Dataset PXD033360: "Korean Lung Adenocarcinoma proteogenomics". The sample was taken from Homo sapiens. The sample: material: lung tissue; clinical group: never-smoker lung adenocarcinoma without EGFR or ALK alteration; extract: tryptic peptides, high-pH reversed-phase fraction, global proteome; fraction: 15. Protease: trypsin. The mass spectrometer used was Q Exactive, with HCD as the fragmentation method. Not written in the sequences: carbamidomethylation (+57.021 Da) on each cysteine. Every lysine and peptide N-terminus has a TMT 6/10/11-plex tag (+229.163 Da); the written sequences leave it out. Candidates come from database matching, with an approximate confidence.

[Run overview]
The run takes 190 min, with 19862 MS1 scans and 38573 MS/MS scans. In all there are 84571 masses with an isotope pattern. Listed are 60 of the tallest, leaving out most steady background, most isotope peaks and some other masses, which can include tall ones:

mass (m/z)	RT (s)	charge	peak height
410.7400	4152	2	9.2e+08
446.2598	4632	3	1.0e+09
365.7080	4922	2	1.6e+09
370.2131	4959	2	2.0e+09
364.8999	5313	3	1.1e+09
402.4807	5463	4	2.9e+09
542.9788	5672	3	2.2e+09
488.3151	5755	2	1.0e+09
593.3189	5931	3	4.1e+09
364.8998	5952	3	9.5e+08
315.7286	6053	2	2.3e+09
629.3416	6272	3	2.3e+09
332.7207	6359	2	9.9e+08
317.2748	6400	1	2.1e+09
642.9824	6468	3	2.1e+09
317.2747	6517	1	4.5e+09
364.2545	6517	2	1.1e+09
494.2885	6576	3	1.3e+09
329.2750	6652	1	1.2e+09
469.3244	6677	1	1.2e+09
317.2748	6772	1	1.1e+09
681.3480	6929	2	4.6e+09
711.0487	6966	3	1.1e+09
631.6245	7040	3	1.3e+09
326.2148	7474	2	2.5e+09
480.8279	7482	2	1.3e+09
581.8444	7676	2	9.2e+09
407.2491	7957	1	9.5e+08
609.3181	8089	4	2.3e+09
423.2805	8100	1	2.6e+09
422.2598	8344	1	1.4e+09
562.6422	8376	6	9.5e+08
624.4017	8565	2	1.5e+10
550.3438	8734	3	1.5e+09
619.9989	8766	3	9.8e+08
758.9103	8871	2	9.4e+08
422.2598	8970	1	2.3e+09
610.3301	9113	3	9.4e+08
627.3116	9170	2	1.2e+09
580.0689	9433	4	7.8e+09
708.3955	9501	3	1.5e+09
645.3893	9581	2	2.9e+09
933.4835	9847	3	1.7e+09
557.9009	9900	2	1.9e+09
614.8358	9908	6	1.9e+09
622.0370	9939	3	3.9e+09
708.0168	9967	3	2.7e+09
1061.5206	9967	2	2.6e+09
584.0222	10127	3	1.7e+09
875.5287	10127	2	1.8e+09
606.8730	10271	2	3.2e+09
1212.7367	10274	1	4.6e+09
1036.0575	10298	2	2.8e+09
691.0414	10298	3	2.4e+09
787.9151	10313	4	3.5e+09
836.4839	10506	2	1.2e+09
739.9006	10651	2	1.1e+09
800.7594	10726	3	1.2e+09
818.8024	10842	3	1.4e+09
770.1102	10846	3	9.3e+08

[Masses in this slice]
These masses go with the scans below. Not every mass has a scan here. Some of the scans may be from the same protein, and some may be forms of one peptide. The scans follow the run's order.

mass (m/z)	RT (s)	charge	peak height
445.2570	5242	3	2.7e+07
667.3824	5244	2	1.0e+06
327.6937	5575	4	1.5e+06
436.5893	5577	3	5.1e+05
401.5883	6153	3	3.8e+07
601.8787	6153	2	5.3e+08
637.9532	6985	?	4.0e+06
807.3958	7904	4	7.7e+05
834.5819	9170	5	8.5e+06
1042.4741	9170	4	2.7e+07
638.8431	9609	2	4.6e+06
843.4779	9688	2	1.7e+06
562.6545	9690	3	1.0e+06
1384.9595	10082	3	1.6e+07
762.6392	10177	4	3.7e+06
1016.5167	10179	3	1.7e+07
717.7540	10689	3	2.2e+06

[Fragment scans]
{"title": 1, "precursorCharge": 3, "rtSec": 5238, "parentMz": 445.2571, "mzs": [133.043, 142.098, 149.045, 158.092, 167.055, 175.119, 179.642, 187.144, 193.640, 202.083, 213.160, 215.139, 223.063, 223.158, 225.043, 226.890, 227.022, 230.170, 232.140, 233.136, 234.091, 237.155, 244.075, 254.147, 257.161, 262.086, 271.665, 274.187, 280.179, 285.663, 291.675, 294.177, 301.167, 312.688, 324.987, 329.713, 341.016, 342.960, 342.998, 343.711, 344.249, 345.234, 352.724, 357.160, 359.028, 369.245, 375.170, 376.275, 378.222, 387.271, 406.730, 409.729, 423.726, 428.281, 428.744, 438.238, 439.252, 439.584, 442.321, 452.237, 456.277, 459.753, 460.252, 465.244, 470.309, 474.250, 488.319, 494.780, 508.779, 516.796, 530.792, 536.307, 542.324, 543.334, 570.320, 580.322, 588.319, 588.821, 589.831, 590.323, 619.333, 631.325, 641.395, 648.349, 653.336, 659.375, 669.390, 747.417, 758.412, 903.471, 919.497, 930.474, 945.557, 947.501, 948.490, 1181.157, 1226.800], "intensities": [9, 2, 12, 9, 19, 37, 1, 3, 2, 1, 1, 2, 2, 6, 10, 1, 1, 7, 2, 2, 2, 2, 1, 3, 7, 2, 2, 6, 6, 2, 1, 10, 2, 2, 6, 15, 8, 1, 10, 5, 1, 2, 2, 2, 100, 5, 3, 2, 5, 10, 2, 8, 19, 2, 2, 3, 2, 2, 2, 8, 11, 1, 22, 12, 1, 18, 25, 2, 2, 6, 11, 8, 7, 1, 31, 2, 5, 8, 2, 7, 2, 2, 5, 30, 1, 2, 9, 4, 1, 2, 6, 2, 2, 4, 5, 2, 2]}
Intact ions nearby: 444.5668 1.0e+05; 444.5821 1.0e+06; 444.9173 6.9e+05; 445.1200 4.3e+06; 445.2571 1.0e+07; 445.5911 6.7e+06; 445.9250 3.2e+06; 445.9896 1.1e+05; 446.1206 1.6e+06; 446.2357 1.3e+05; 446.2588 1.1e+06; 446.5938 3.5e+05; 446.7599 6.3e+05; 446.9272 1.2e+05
Marked peaks: immonium C(cam) 133.04, y1-NH3 158.09, y1 175.12, int TL-CO 187.14, b1²⁺ 193.64, int SN 202.08, int LV 213.16, int TL 215.14, whole tag 230.17, int CT-CO 234.09, b2²⁺ 237.16, int CT-H2O 244.08, y2-NH3 257.16, int CT 262.09, y2 274.19, b3-NH3²⁺ 285.66, b3²⁺ 294.18, b4²⁺ 343.71, int CTL-H2O 357.16, int CTL 375.17, y3 387.27, b5²⁺ 423.73, precursor-H2O³⁺ 439.25, precursor-NH3³⁺ 439.58, b2-NH3 456.28, b6-H2O²⁺ 465.24, y4-H2O 470.31, b6²⁺ 474.25, y4 488.32, b7²⁺ 530.79, b3-NH3 570.32, b8²⁺ 580.32, y5-NH3 631.33, y5 648.35, b4-NH3 669.39, y6 747.42, a6 919.50, b6-NH3 930.47, b6 947.50, y8 948.49
First choice: RSNVCTLVR
Confidence in the match: 0.99
Not ruled out: none close

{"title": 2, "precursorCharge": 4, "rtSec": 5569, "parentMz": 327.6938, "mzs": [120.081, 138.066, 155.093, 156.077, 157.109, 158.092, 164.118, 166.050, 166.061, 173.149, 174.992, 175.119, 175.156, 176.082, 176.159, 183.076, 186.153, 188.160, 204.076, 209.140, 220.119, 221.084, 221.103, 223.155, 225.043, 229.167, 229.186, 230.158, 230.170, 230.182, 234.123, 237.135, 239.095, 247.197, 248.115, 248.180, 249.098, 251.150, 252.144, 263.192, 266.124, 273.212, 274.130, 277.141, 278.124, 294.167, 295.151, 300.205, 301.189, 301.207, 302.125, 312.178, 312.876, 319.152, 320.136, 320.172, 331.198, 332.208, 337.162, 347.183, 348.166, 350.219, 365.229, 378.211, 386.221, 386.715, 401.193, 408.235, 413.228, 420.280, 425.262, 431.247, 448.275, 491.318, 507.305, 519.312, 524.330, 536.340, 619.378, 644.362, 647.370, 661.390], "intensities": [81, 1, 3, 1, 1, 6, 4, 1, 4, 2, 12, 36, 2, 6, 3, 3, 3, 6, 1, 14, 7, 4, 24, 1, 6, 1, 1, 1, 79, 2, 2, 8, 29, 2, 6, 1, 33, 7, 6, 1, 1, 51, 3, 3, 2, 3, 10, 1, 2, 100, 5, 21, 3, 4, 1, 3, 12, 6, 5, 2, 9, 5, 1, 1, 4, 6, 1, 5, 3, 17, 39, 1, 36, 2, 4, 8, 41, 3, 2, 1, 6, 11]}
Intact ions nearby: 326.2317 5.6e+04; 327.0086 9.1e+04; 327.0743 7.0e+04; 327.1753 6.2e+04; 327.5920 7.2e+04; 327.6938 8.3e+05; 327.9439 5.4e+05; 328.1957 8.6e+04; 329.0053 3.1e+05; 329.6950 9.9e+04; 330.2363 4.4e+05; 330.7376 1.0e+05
Marked peaks: immonium F 120.08, y1-H2O 157.11, y1-NH3 158.09, y1 175.12, int HV-CO 209.14, int LH-CO 223.16, whole tag 230.17, int HV 237.14, int LH 251.15, int QH 266.12, a1 273.21, y2-H2O 294.17, y2-NH3 295.15, b1 301.21, y2 312.18, y5²⁺ 331.20, int AQH 337.16, int HVL 350.22, y6-NH3²⁺ 386.72, y3-NH3 408.24, a2 420.28, y3 425.26, b2 448.28, a3 491.32, y4-NH3 507.31, b3 519.31, y4 524.33, a4 619.38, y5-NH3 644.36, b4 647.37, y5 661.39
First choice: AFAQHVLHR
Confidence in the match: 0.99
Not ruled out: none close

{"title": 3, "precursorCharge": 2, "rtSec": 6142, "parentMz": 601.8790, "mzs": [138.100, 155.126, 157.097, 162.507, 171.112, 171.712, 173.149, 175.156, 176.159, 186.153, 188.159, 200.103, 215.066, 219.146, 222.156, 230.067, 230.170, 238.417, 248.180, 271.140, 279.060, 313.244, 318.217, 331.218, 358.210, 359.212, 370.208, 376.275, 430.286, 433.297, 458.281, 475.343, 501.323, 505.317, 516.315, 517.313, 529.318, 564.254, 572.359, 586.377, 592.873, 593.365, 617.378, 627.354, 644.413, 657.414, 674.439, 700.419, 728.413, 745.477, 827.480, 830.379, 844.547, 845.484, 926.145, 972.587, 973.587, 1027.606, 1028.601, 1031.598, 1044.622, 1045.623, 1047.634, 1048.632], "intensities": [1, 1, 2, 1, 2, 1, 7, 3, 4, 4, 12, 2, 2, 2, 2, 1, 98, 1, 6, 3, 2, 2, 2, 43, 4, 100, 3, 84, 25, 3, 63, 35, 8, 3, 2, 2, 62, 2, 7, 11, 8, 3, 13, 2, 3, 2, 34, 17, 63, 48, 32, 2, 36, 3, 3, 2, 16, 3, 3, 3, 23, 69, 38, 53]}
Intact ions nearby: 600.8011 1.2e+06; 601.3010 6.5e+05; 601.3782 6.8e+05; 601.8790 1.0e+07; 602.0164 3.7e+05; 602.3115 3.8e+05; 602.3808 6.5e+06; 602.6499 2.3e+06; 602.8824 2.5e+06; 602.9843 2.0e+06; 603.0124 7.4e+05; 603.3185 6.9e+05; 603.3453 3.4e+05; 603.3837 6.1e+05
Marked peaks: int VA 171.11, int AQ 200.10, whole tag 230.17, int AAQ 271.14, a1 331.22, b1 359.21, int VAAQ 370.21, y1 376.28, a2 430.29, b2 458.28, y2 475.34, a3 501.32, b3 529.32, y3-NH3 586.38, precursor-H2O²⁺ 592.87, precursor-NH3²⁺ 593.37, y4-NH3 657.41, y4 674.44, a5 700.42, b5 728.41, y5 745.48, b6 827.48, y6 844.55
First choice: EVAAQVK
Confidence in the match: 0.90
Not ruled out: none close

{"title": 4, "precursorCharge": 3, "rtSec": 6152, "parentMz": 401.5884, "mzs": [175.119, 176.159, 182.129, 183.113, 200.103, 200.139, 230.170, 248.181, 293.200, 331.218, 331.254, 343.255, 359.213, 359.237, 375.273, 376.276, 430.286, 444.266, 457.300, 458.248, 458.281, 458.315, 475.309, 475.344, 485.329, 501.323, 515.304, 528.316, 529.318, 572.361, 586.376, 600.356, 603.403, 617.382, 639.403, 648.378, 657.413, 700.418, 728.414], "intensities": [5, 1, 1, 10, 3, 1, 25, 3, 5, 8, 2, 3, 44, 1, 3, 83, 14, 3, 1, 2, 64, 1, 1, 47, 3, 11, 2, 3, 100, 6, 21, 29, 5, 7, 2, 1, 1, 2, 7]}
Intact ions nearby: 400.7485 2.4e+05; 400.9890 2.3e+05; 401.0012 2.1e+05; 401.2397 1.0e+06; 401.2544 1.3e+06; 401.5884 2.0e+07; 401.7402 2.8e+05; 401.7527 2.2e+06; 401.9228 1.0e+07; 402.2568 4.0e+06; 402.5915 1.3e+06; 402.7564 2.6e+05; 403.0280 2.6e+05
The same neutral mass as scan 3, in a different charge state and at about the same time. Shared peaks include that scan's b1, b2, b3, b5, y1 and y2.
Marked peaks: int AQ 200.10, whole tag 230.17, a1 331.22, b1 359.21, y1 376.28, a2 430.29, b2 458.28, y2-NH3 458.32, y2 475.34, a3 501.32, b3 529.32, a4 572.36, y3-NH3 586.38, b4 600.36, y3 603.40, y4-NH3 657.41, a5 700.42, b5 728.41
First choice: EVAAQVK
Confidence in the match: 0.98
Not ruled out: none close

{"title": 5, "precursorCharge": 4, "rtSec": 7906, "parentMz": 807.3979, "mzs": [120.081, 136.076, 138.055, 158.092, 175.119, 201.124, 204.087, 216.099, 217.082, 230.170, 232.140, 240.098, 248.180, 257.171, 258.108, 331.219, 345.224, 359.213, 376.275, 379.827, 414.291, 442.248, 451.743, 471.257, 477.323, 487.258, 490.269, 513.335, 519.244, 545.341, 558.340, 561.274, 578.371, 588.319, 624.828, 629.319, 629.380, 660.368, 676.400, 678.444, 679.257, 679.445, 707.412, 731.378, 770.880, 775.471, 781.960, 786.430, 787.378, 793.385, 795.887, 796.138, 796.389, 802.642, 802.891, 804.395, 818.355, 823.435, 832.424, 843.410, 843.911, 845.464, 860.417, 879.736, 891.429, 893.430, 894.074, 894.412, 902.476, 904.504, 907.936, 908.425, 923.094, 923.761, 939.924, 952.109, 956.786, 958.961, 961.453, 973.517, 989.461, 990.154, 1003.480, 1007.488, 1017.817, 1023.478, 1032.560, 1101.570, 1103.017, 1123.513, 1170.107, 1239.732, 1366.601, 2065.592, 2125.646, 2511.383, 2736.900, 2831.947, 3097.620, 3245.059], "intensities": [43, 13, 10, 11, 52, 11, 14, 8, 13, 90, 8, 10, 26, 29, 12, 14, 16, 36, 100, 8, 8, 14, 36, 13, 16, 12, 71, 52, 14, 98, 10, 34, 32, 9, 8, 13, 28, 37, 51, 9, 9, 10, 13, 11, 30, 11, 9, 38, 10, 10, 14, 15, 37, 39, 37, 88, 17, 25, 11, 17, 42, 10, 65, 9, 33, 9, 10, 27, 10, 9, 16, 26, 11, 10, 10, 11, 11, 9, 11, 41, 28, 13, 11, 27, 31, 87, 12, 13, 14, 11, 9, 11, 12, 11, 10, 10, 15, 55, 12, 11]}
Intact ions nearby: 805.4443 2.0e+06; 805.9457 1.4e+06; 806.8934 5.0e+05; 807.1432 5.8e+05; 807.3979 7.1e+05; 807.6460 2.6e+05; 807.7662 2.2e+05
Marked peaks: immonium Y 136.08, y1-NH3 158.09, y1 175.12, int SAG 216.10, whole tag 230.17, y2 232.14, a1 331.22, y3 345.22, b1 359.21, b2-H2O 442.25, y8²⁺ 490.27, y5 545.34, b3 588.32, y6 660.37, precursor-NH3⁴⁺ 802.64, precursor-NH3⁴⁺ M+1 802.89, b5 804.40, y7 823.44, y16²⁺ 843.41, y16²⁺ M+1 843.91, b6 891.43, b22³⁺ 894.07, b22³⁺ M+1 894.41, b14²⁺ 907.94, b23³⁺ 923.09, y18²⁺ 989.46, b19²⁺ 1123.51
First choice: ETQTDSISRYETSSTSAGDRYDSLLGR picked at isotope +2
Confidence in the match: 0.99
Not ruled out: none close

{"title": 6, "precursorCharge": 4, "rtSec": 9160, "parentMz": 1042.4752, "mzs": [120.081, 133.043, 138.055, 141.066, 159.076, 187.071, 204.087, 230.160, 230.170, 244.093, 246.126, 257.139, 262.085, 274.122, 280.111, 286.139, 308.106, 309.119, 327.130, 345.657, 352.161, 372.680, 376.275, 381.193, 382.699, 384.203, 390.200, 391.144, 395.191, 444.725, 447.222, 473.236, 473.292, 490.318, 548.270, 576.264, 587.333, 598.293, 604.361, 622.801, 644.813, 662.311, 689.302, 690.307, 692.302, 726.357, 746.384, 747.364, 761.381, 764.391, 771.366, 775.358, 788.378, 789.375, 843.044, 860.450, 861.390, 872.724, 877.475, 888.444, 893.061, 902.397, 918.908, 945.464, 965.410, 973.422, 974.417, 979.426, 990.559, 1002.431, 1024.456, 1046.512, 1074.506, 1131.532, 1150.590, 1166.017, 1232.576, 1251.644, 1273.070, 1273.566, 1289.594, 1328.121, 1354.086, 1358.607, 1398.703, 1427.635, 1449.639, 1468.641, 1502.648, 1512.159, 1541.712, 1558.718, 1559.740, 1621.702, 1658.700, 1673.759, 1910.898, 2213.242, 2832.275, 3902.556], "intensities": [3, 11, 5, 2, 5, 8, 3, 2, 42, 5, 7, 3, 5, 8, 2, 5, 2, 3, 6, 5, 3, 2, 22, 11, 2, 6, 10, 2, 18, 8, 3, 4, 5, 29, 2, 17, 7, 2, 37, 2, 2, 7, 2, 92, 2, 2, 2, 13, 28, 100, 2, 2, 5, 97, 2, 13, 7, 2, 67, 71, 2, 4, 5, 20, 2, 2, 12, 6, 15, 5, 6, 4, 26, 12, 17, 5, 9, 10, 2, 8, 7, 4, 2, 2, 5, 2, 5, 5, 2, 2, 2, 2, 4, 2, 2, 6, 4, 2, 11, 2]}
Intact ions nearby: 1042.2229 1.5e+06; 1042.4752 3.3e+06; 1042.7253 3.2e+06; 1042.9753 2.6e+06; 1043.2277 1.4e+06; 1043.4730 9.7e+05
Marked peaks: immonium F 120.08, immonium C(cam) 133.04, int GT-H2O 141.07, int GT 159.08, int GE 187.07, whole tag 230.17, int EN 244.09, int CI-CO 246.13, int CT 262.09, int CI 274.12, int CF-CO 280.11, int VGE 286.14, int CF 308.11, int HVD 352.16, y1 376.28, y4²⁺ 382.70, int VFH 384.20, b1 390.20, b2 447.22, y2-NH3 473.29, y2 490.32, a3 548.27, b3 576.26, y3-NH3 587.33, y3 604.36, a4 662.31, b4 690.31, y4-H2O 746.38, y4-NH3 747.36, a5 761.38, y4 764.39, b5-H2O 771.37, b5 789.38, y5-NH3 860.45, y5 877.48, b6 888.44, b7 945.46, y6 990.56, a8 1046.51, b8 1074.51, b9 1131.53, y7 1150.59, b10 1232.58, y8 1251.64, y18²⁺ 1273.57, b11 1289.59, y9 1398.70, b12 1449.64, y10-NH3 1541.71, b14 1621.70, y11 1673.76
First choice: CGENVVGEGTGCTAM[Oxidation]DQVFHVDCFTCIICNNK
Confidence in the match: 0.90
Not ruled out: none close

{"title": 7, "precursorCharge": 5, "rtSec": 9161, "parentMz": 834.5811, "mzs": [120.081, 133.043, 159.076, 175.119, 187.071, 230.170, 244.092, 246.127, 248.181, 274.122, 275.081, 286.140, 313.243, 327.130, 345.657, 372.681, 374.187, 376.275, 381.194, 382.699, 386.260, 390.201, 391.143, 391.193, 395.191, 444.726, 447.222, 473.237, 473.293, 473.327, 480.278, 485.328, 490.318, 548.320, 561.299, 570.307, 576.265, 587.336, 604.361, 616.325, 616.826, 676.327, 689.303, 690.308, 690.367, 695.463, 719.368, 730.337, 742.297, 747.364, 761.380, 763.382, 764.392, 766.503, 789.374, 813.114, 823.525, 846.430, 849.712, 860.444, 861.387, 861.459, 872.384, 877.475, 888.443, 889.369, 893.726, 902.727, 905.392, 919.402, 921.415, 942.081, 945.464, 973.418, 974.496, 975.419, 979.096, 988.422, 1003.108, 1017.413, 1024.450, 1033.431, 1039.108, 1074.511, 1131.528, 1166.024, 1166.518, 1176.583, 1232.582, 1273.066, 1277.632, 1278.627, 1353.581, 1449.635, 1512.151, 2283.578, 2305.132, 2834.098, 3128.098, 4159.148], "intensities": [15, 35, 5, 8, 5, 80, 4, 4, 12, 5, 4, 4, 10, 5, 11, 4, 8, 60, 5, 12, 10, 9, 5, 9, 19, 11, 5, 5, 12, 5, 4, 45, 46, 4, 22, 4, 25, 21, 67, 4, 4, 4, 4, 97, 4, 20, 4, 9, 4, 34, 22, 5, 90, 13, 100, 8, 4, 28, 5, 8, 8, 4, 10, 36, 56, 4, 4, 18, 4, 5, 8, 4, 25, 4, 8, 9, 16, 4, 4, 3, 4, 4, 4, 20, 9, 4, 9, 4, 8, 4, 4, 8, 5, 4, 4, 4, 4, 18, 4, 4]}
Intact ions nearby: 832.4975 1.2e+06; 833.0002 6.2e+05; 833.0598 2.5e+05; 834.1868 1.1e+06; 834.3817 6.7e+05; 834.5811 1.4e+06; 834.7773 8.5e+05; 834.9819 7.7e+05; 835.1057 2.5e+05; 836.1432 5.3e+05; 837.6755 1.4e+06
Marked peaks: immonium F 120.08, immonium C(cam) 133.04, int GT 159.08, int GE 187.07, whole tag 230.17, int EN 244.09, int CI-CO 246.13, int CI 274.12, int CN 275.08, int VGE 286.14, y4-NH3²⁺ 374.19, y1 376.28, y4²⁺ 382.70, b1 390.20, b2 447.22, y2-NH3 473.29, y2 490.32, b3 576.27, y3-NH3 587.34, y3 604.36, b4 690.31, y4-NH3 747.36, a5 761.38, y4 764.39, b5 789.37, y5-NH3 860.44, y5 877.48, b6 888.44, b7 945.46, y22³⁺ 979.10, b8 1074.51, b9 1131.53, b10 1232.58, b12 1449.64
First choice: CGENVVGEGTGCTAM[Oxidation]DQVFHVDCFTCIICNNK picked at isotope +2
Confidence in the match: 0.95
Not ruled out: none close

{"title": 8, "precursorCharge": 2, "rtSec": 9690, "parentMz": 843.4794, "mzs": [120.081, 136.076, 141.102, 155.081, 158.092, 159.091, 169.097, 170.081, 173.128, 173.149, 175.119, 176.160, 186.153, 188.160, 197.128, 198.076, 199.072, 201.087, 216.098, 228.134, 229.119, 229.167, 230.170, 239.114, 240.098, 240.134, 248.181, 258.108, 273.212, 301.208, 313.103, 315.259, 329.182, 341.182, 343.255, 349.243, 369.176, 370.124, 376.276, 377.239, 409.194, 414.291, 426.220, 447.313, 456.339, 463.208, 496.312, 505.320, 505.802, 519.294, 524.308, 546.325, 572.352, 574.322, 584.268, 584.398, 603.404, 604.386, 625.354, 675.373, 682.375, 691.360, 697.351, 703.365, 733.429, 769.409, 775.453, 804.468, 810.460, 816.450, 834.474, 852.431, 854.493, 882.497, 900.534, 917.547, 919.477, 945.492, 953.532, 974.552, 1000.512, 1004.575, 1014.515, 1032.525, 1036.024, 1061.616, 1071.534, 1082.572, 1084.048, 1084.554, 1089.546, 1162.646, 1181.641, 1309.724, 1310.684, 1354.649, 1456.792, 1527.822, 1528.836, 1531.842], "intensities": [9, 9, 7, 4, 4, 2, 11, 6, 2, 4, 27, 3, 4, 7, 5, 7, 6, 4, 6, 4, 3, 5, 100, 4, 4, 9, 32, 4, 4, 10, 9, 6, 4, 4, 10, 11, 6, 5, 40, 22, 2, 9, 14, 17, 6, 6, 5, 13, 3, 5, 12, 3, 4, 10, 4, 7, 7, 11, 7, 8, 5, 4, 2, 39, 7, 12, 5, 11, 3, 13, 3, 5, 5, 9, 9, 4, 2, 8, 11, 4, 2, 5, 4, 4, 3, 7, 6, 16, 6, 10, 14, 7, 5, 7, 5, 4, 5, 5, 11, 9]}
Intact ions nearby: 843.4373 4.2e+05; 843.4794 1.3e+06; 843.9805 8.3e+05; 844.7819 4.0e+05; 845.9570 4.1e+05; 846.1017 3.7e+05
Marked peaks: immonium F 120.08, whole tag 230.17, int GSLA 329.18, a1 349.24, y1 376.28, b1 377.24, a2 496.31, y2 505.32, b2 524.31, y3 604.39, b3 625.35, b4 682.38, y4 733.43, b5 769.41, y5 804.47, precursor-H2O²⁺ 834.47, a6 854.49, b6 882.50, y6-NH3 900.53, y6 917.55, b7 953.53, y7 1004.58, y8 1061.62, b8 1082.57, y9 1162.65, b9 1181.64, y10 1309.72, b10 1310.68
First choice: FFTGSLAEVEK
Confidence in the match: 0.99
Not ruled out: none close

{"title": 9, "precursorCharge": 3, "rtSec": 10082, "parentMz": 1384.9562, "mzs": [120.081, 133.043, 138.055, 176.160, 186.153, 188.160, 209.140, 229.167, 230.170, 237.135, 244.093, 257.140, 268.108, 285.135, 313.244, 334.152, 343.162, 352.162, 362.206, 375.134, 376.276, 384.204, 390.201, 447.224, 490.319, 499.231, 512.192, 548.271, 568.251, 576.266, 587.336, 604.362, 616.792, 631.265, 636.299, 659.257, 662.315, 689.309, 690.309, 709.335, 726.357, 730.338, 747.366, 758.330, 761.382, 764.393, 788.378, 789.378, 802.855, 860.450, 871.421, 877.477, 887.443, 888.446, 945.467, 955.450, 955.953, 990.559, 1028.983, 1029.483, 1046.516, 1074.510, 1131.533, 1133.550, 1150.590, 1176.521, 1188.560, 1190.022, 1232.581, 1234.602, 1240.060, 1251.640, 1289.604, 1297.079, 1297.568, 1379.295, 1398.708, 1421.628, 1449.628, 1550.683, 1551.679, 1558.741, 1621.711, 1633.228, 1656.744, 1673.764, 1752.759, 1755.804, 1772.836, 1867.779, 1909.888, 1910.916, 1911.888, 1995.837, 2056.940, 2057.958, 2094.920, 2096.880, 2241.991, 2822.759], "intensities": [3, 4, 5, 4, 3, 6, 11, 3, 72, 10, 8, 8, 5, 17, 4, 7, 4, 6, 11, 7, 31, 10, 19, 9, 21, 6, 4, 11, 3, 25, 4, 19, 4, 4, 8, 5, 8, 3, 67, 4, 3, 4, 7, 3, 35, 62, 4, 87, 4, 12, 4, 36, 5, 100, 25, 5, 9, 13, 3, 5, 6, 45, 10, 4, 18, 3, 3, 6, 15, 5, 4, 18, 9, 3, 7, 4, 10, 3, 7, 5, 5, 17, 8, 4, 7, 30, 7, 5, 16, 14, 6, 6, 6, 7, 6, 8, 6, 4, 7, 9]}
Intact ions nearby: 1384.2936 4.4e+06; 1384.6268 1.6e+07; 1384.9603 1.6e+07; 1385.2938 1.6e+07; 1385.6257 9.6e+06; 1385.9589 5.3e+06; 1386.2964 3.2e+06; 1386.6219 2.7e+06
Marked peaks: immonium F 120.08, immonium C(cam) 133.04, int HV-CO 209.14, whole tag 230.17, int HV 237.14, int EN 244.09, int FH-CO 257.14, int FH 285.14, int ENV 343.16, int HVD 352.16, a1 362.21, int MDQ 375.13, y1 376.28, int VFH 384.20, b1 390.20, b2 447.22, y2 490.32, int FHVD 499.23, int HVDC 512.19, a3 548.27, b3 576.27, y3-NH3 587.34, y3 604.36, a4 662.32, b4 690.31, y4-NH3 747.37, a5 761.38, y4 764.39, b5 789.38, y5-NH3 860.45, b6-NH3 871.42, y5 877.48, b6 888.45, b7 945.47, y13²⁺ 955.45, y13²⁺ M+1 955.95, y6 990.56, y14²⁺ 1028.98, y14²⁺ M+1 1029.48, a8 1046.52, b8 1074.51, b9 1131.53, y7 1150.59, b20²⁺ 1190.02, b10 1232.58, y8 1251.64, b11 1289.60, b22²⁺ 1297.08, y9 1398.71, a12 1421.63, b12 1449.63, b13 1550.68, b13 M+1 1551.68, y10 1558.74, b14 1621.71, y11-NH3 1656.74, y11 1673.76, b15 1752.76, y12-NH3 1755.80, y12 1772.84, b16 1867.78, y13 1909.89, b17 1995.84, b18 2094.92, b19 2241.99
First choice: CGENVVGEGTGCTAMDQVFHVDCFTCIICNNK picked at isotope +2
Confidence in the match: 0.99
Not ruled out: none close

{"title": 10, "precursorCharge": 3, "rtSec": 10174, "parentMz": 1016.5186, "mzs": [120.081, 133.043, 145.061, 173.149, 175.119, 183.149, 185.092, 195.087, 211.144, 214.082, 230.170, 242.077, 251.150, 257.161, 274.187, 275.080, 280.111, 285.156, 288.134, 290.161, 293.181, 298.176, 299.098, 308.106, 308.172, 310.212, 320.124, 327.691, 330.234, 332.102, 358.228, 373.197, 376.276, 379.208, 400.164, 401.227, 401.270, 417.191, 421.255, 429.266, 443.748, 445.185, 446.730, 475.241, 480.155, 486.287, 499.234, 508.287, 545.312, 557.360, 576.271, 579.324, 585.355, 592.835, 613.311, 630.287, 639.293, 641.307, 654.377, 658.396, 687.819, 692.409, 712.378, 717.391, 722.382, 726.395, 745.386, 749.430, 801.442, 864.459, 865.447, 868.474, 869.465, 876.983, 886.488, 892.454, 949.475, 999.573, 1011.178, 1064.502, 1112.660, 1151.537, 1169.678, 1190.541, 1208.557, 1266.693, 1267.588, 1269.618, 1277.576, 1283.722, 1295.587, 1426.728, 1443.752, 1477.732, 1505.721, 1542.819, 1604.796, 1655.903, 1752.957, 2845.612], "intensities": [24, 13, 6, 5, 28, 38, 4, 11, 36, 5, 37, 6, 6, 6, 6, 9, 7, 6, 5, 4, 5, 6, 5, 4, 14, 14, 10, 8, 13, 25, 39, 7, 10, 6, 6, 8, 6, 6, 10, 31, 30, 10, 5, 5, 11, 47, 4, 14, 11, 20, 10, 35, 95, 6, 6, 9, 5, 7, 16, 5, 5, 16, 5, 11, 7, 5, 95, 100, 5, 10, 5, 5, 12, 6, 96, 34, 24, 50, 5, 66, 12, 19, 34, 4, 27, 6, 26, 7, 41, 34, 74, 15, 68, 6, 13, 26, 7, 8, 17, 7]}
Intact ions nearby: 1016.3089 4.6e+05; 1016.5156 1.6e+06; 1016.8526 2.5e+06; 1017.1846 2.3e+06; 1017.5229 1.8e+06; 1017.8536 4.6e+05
Marked peaks: immonium F 120.08, immonium C(cam) 133.04, int SG 145.06, y1 175.12, int PL-CO 183.15, int SP 185.09, int HG 195.09, int PL 211.14, whole tag 230.17, int IH 251.15, y2-NH3 257.16, y2 274.19, int CN 275.08, int CF-CO 280.11, int NGL 285.16, int SPL 298.18, int CF 308.11, int IHG 308.17, int PLV 310.21, int FGD 320.12, a1 330.23, int CNG 332.10, b1 358.23, int HGIA 379.21, a2 401.27, y3 421.26, b2 429.27, y8²⁺ 443.75, int CNGL 445.19, int CFGD 480.16, b3 486.29, y4 508.29, a4 557.36, y5 579.32, b4 585.36, int PLVCNG 641.31, y6 692.41, a5 717.39, y13²⁺ 722.38, b5 745.39, y7 749.43, a6 864.46, y8-H2O 868.47, y8-NH3 869.47, y16²⁺ 876.98, y8 886.49, b6 892.45, b7 949.48, y9 999.57, b8 1064.50, y10 1112.66, b9 1151.54, y11 1169.68, b10-H2O 1190.54, b10 1208.56, y12-NH3 1266.69, a11 1267.59, b11-H2O 1277.58, y12 1283.72, b11 1295.59, y13-NH3 1426.73, y13 1443.75, a13 1477.73, b13 1505.72, y14 1542.82, b14 1604.80, y15 1655.90, y16 1752.96
First choice: QAGVCFGDSGSPLVCNGLIHGIASFVR
Confidence in the match: 0.99
Not ruled out: none close

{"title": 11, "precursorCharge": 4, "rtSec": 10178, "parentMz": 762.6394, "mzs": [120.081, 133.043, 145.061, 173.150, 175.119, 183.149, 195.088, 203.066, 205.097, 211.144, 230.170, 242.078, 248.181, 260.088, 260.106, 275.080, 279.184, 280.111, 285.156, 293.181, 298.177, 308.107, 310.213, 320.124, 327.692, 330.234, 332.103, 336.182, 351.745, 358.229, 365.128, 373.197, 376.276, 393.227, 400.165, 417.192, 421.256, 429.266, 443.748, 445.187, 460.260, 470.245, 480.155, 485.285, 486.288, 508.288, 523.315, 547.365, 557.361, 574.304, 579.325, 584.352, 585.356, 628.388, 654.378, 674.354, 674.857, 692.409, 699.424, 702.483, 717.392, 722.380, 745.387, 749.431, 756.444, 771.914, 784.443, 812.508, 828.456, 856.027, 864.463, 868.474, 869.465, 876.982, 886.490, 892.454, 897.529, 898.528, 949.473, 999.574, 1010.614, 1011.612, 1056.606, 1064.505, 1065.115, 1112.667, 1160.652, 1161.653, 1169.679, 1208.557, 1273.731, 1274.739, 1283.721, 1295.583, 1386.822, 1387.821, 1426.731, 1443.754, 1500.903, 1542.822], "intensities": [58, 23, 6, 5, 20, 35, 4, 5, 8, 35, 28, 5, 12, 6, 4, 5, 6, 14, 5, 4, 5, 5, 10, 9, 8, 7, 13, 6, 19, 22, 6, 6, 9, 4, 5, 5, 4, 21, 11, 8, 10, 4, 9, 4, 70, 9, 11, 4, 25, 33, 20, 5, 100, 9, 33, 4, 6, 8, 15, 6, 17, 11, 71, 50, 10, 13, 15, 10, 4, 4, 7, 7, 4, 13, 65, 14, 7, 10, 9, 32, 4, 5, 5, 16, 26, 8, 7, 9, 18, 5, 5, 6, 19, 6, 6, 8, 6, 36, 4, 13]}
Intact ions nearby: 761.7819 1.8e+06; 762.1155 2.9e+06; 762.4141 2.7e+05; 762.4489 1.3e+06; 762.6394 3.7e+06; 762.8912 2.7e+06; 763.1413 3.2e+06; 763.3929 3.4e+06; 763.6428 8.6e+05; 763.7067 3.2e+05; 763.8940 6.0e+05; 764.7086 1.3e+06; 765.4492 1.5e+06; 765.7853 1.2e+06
Same neutral mass as scan 10, in a different charge state and at about the same time. Recurring here: that scan's y9, y10, y11, y12, y13, y13²⁺, y14 and y16²⁺.
Marked peaks: immonium F 120.08, immonium C(cam) 133.04, int SG 145.06, y1 175.12, int PL-CO 183.15, int HG 195.09, int DS 203.07, int FG 205.10, int PL 211.14, whole tag 230.17, int GDS-H2O 242.08, int GDS 260.09, int VC 260.11, int CN 275.08, int CF-CO 280.11, int NGL 285.16, int SPL 298.18, int CF 308.11, int PLV 310.21, int FGD 320.12, a1 330.23, int CNG 332.10, b1 358.23, int CFG 365.13, y3 421.26, b2 429.27, y8²⁺ 443.75, int CNGL 445.19, int PLVC 470.25, int CFGD 480.16, b3 486.29, y4 508.29, a4 557.36, y5 579.33, b4 585.36, y6 692.41, a5 717.39, y13²⁺ 722.38, b5 745.39, y7 749.43, y14²⁺ 771.91, y15²⁺ 828.46, a6 864.46, y8-H2O 868.47, y8-NH3 869.47, y16²⁺ 876.98, y8 886.49, b6 892.45, b7 949.47, y9 999.57, b8 1064.51, y10 1112.67, y11 1169.68, b10 1208.56, y12 1283.72, b11 1295.58, y13-NH3 1426.73, y13 1443.75, y14 1542.82
First choice: QAGVCFGDSGSPLVCNGLIHGIASFVR
Confidence in the match: 0.99
Not ruled out: none close

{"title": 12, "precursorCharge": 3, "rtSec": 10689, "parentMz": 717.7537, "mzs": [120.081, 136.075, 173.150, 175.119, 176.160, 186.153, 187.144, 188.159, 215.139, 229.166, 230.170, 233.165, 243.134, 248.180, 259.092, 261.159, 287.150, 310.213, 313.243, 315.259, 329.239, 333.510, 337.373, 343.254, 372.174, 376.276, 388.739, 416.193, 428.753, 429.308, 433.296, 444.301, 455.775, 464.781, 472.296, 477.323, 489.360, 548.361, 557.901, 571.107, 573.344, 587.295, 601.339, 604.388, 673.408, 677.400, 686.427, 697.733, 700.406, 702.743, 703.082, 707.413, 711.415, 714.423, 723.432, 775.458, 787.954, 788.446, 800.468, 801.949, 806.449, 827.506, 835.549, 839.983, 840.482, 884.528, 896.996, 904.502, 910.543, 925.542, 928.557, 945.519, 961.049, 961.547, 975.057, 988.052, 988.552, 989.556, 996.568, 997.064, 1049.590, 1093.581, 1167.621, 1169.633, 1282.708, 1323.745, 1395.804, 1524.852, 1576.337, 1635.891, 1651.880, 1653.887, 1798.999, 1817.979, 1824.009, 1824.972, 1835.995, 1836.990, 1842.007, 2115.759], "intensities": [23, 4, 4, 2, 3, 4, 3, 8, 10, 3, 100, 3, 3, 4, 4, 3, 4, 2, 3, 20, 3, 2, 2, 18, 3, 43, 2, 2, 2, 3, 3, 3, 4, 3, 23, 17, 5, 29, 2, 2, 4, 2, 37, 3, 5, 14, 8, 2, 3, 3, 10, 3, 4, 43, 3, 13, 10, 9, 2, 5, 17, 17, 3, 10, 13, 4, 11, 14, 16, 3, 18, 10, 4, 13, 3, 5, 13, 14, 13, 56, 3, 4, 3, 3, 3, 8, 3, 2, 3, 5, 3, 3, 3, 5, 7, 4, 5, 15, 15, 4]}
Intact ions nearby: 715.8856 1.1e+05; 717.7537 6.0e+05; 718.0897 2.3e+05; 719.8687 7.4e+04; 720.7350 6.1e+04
Marked peaks: immonium F 120.08, int IT-CO 187.14, int IT 215.14, whole tag 230.17, int IF-CO 233.17, int EL 243.13, int EE 259.09, int IF 261.16, a1 315.26, b1 343.25, int EEL 372.17, y1 376.28, a2 444.30, b2 472.30, y2 477.32, y3 548.36, a3 573.34, b3 601.34, y4 677.40, a4 686.43, precursor-H2O³⁺ 711.42, b4 714.42, y11²⁺ 775.46, b11²⁺ 801.95, y5 806.45, b5 827.51, y12²⁺ 839.98, y12²⁺ M+1 840.48, y13²⁺ 904.50, b6-H2O 910.54, b6 928.56, y6-NH3 945.52, y9 1323.75
First choice: LEELITIFREEATK picked at isotope +1
Confidence in the match: 0.99
Not ruled out: none close

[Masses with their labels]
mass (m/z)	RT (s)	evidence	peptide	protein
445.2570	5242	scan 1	RSNVCTLVR	ELANE
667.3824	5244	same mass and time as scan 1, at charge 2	RSNVCTLVR	ELANE
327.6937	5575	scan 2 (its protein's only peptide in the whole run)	AFAQHVLHR	EOGT (rests on one peptide)
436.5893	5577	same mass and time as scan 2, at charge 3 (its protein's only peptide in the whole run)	AFAQHVLHR	EOGT (rests on one peptide)
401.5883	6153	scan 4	EVAAQVK	PARK7
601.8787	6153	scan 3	EVAAQVK	PARK7
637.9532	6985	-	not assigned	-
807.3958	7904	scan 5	ETQTDSISRYETSSTSAGDRYDSLLGR picked at isotope +2	PPP1R12A
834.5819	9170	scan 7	CGENVVGEGTGCTAM[Oxidation]DQVFHVDCFTCIICNNK picked at isotope +2	LPP
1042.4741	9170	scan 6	CGENVVGEGTGCTAM[Oxidation]DQVFHVDCFTCIICNNK	LPP
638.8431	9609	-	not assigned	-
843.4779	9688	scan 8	FFTGSLAEVEK	TRIM32
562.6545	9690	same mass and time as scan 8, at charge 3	FFTGSLAEVEK	TRIM32
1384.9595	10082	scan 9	CGENVVGEGTGCTAMDQVFHVDCFTCIICNNK picked at isotope +2	LPP
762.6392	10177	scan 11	QAGVCFGDSGSPLVCNGLIHGIASFVR	ELANE
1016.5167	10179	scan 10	QAGVCFGDSGSPLVCNGLIHGIASFVR	ELANE
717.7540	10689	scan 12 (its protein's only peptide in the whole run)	LEELITIFREEATK picked at isotope +1	CDK5RAP1 (rests on one peptide)

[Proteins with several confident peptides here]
- Scans 1, 10 and 11: 2 peptides of Neutrophil elastase (ELANE, P08246). These scans cover residues 183-191 and 194-220 of its 267 residues.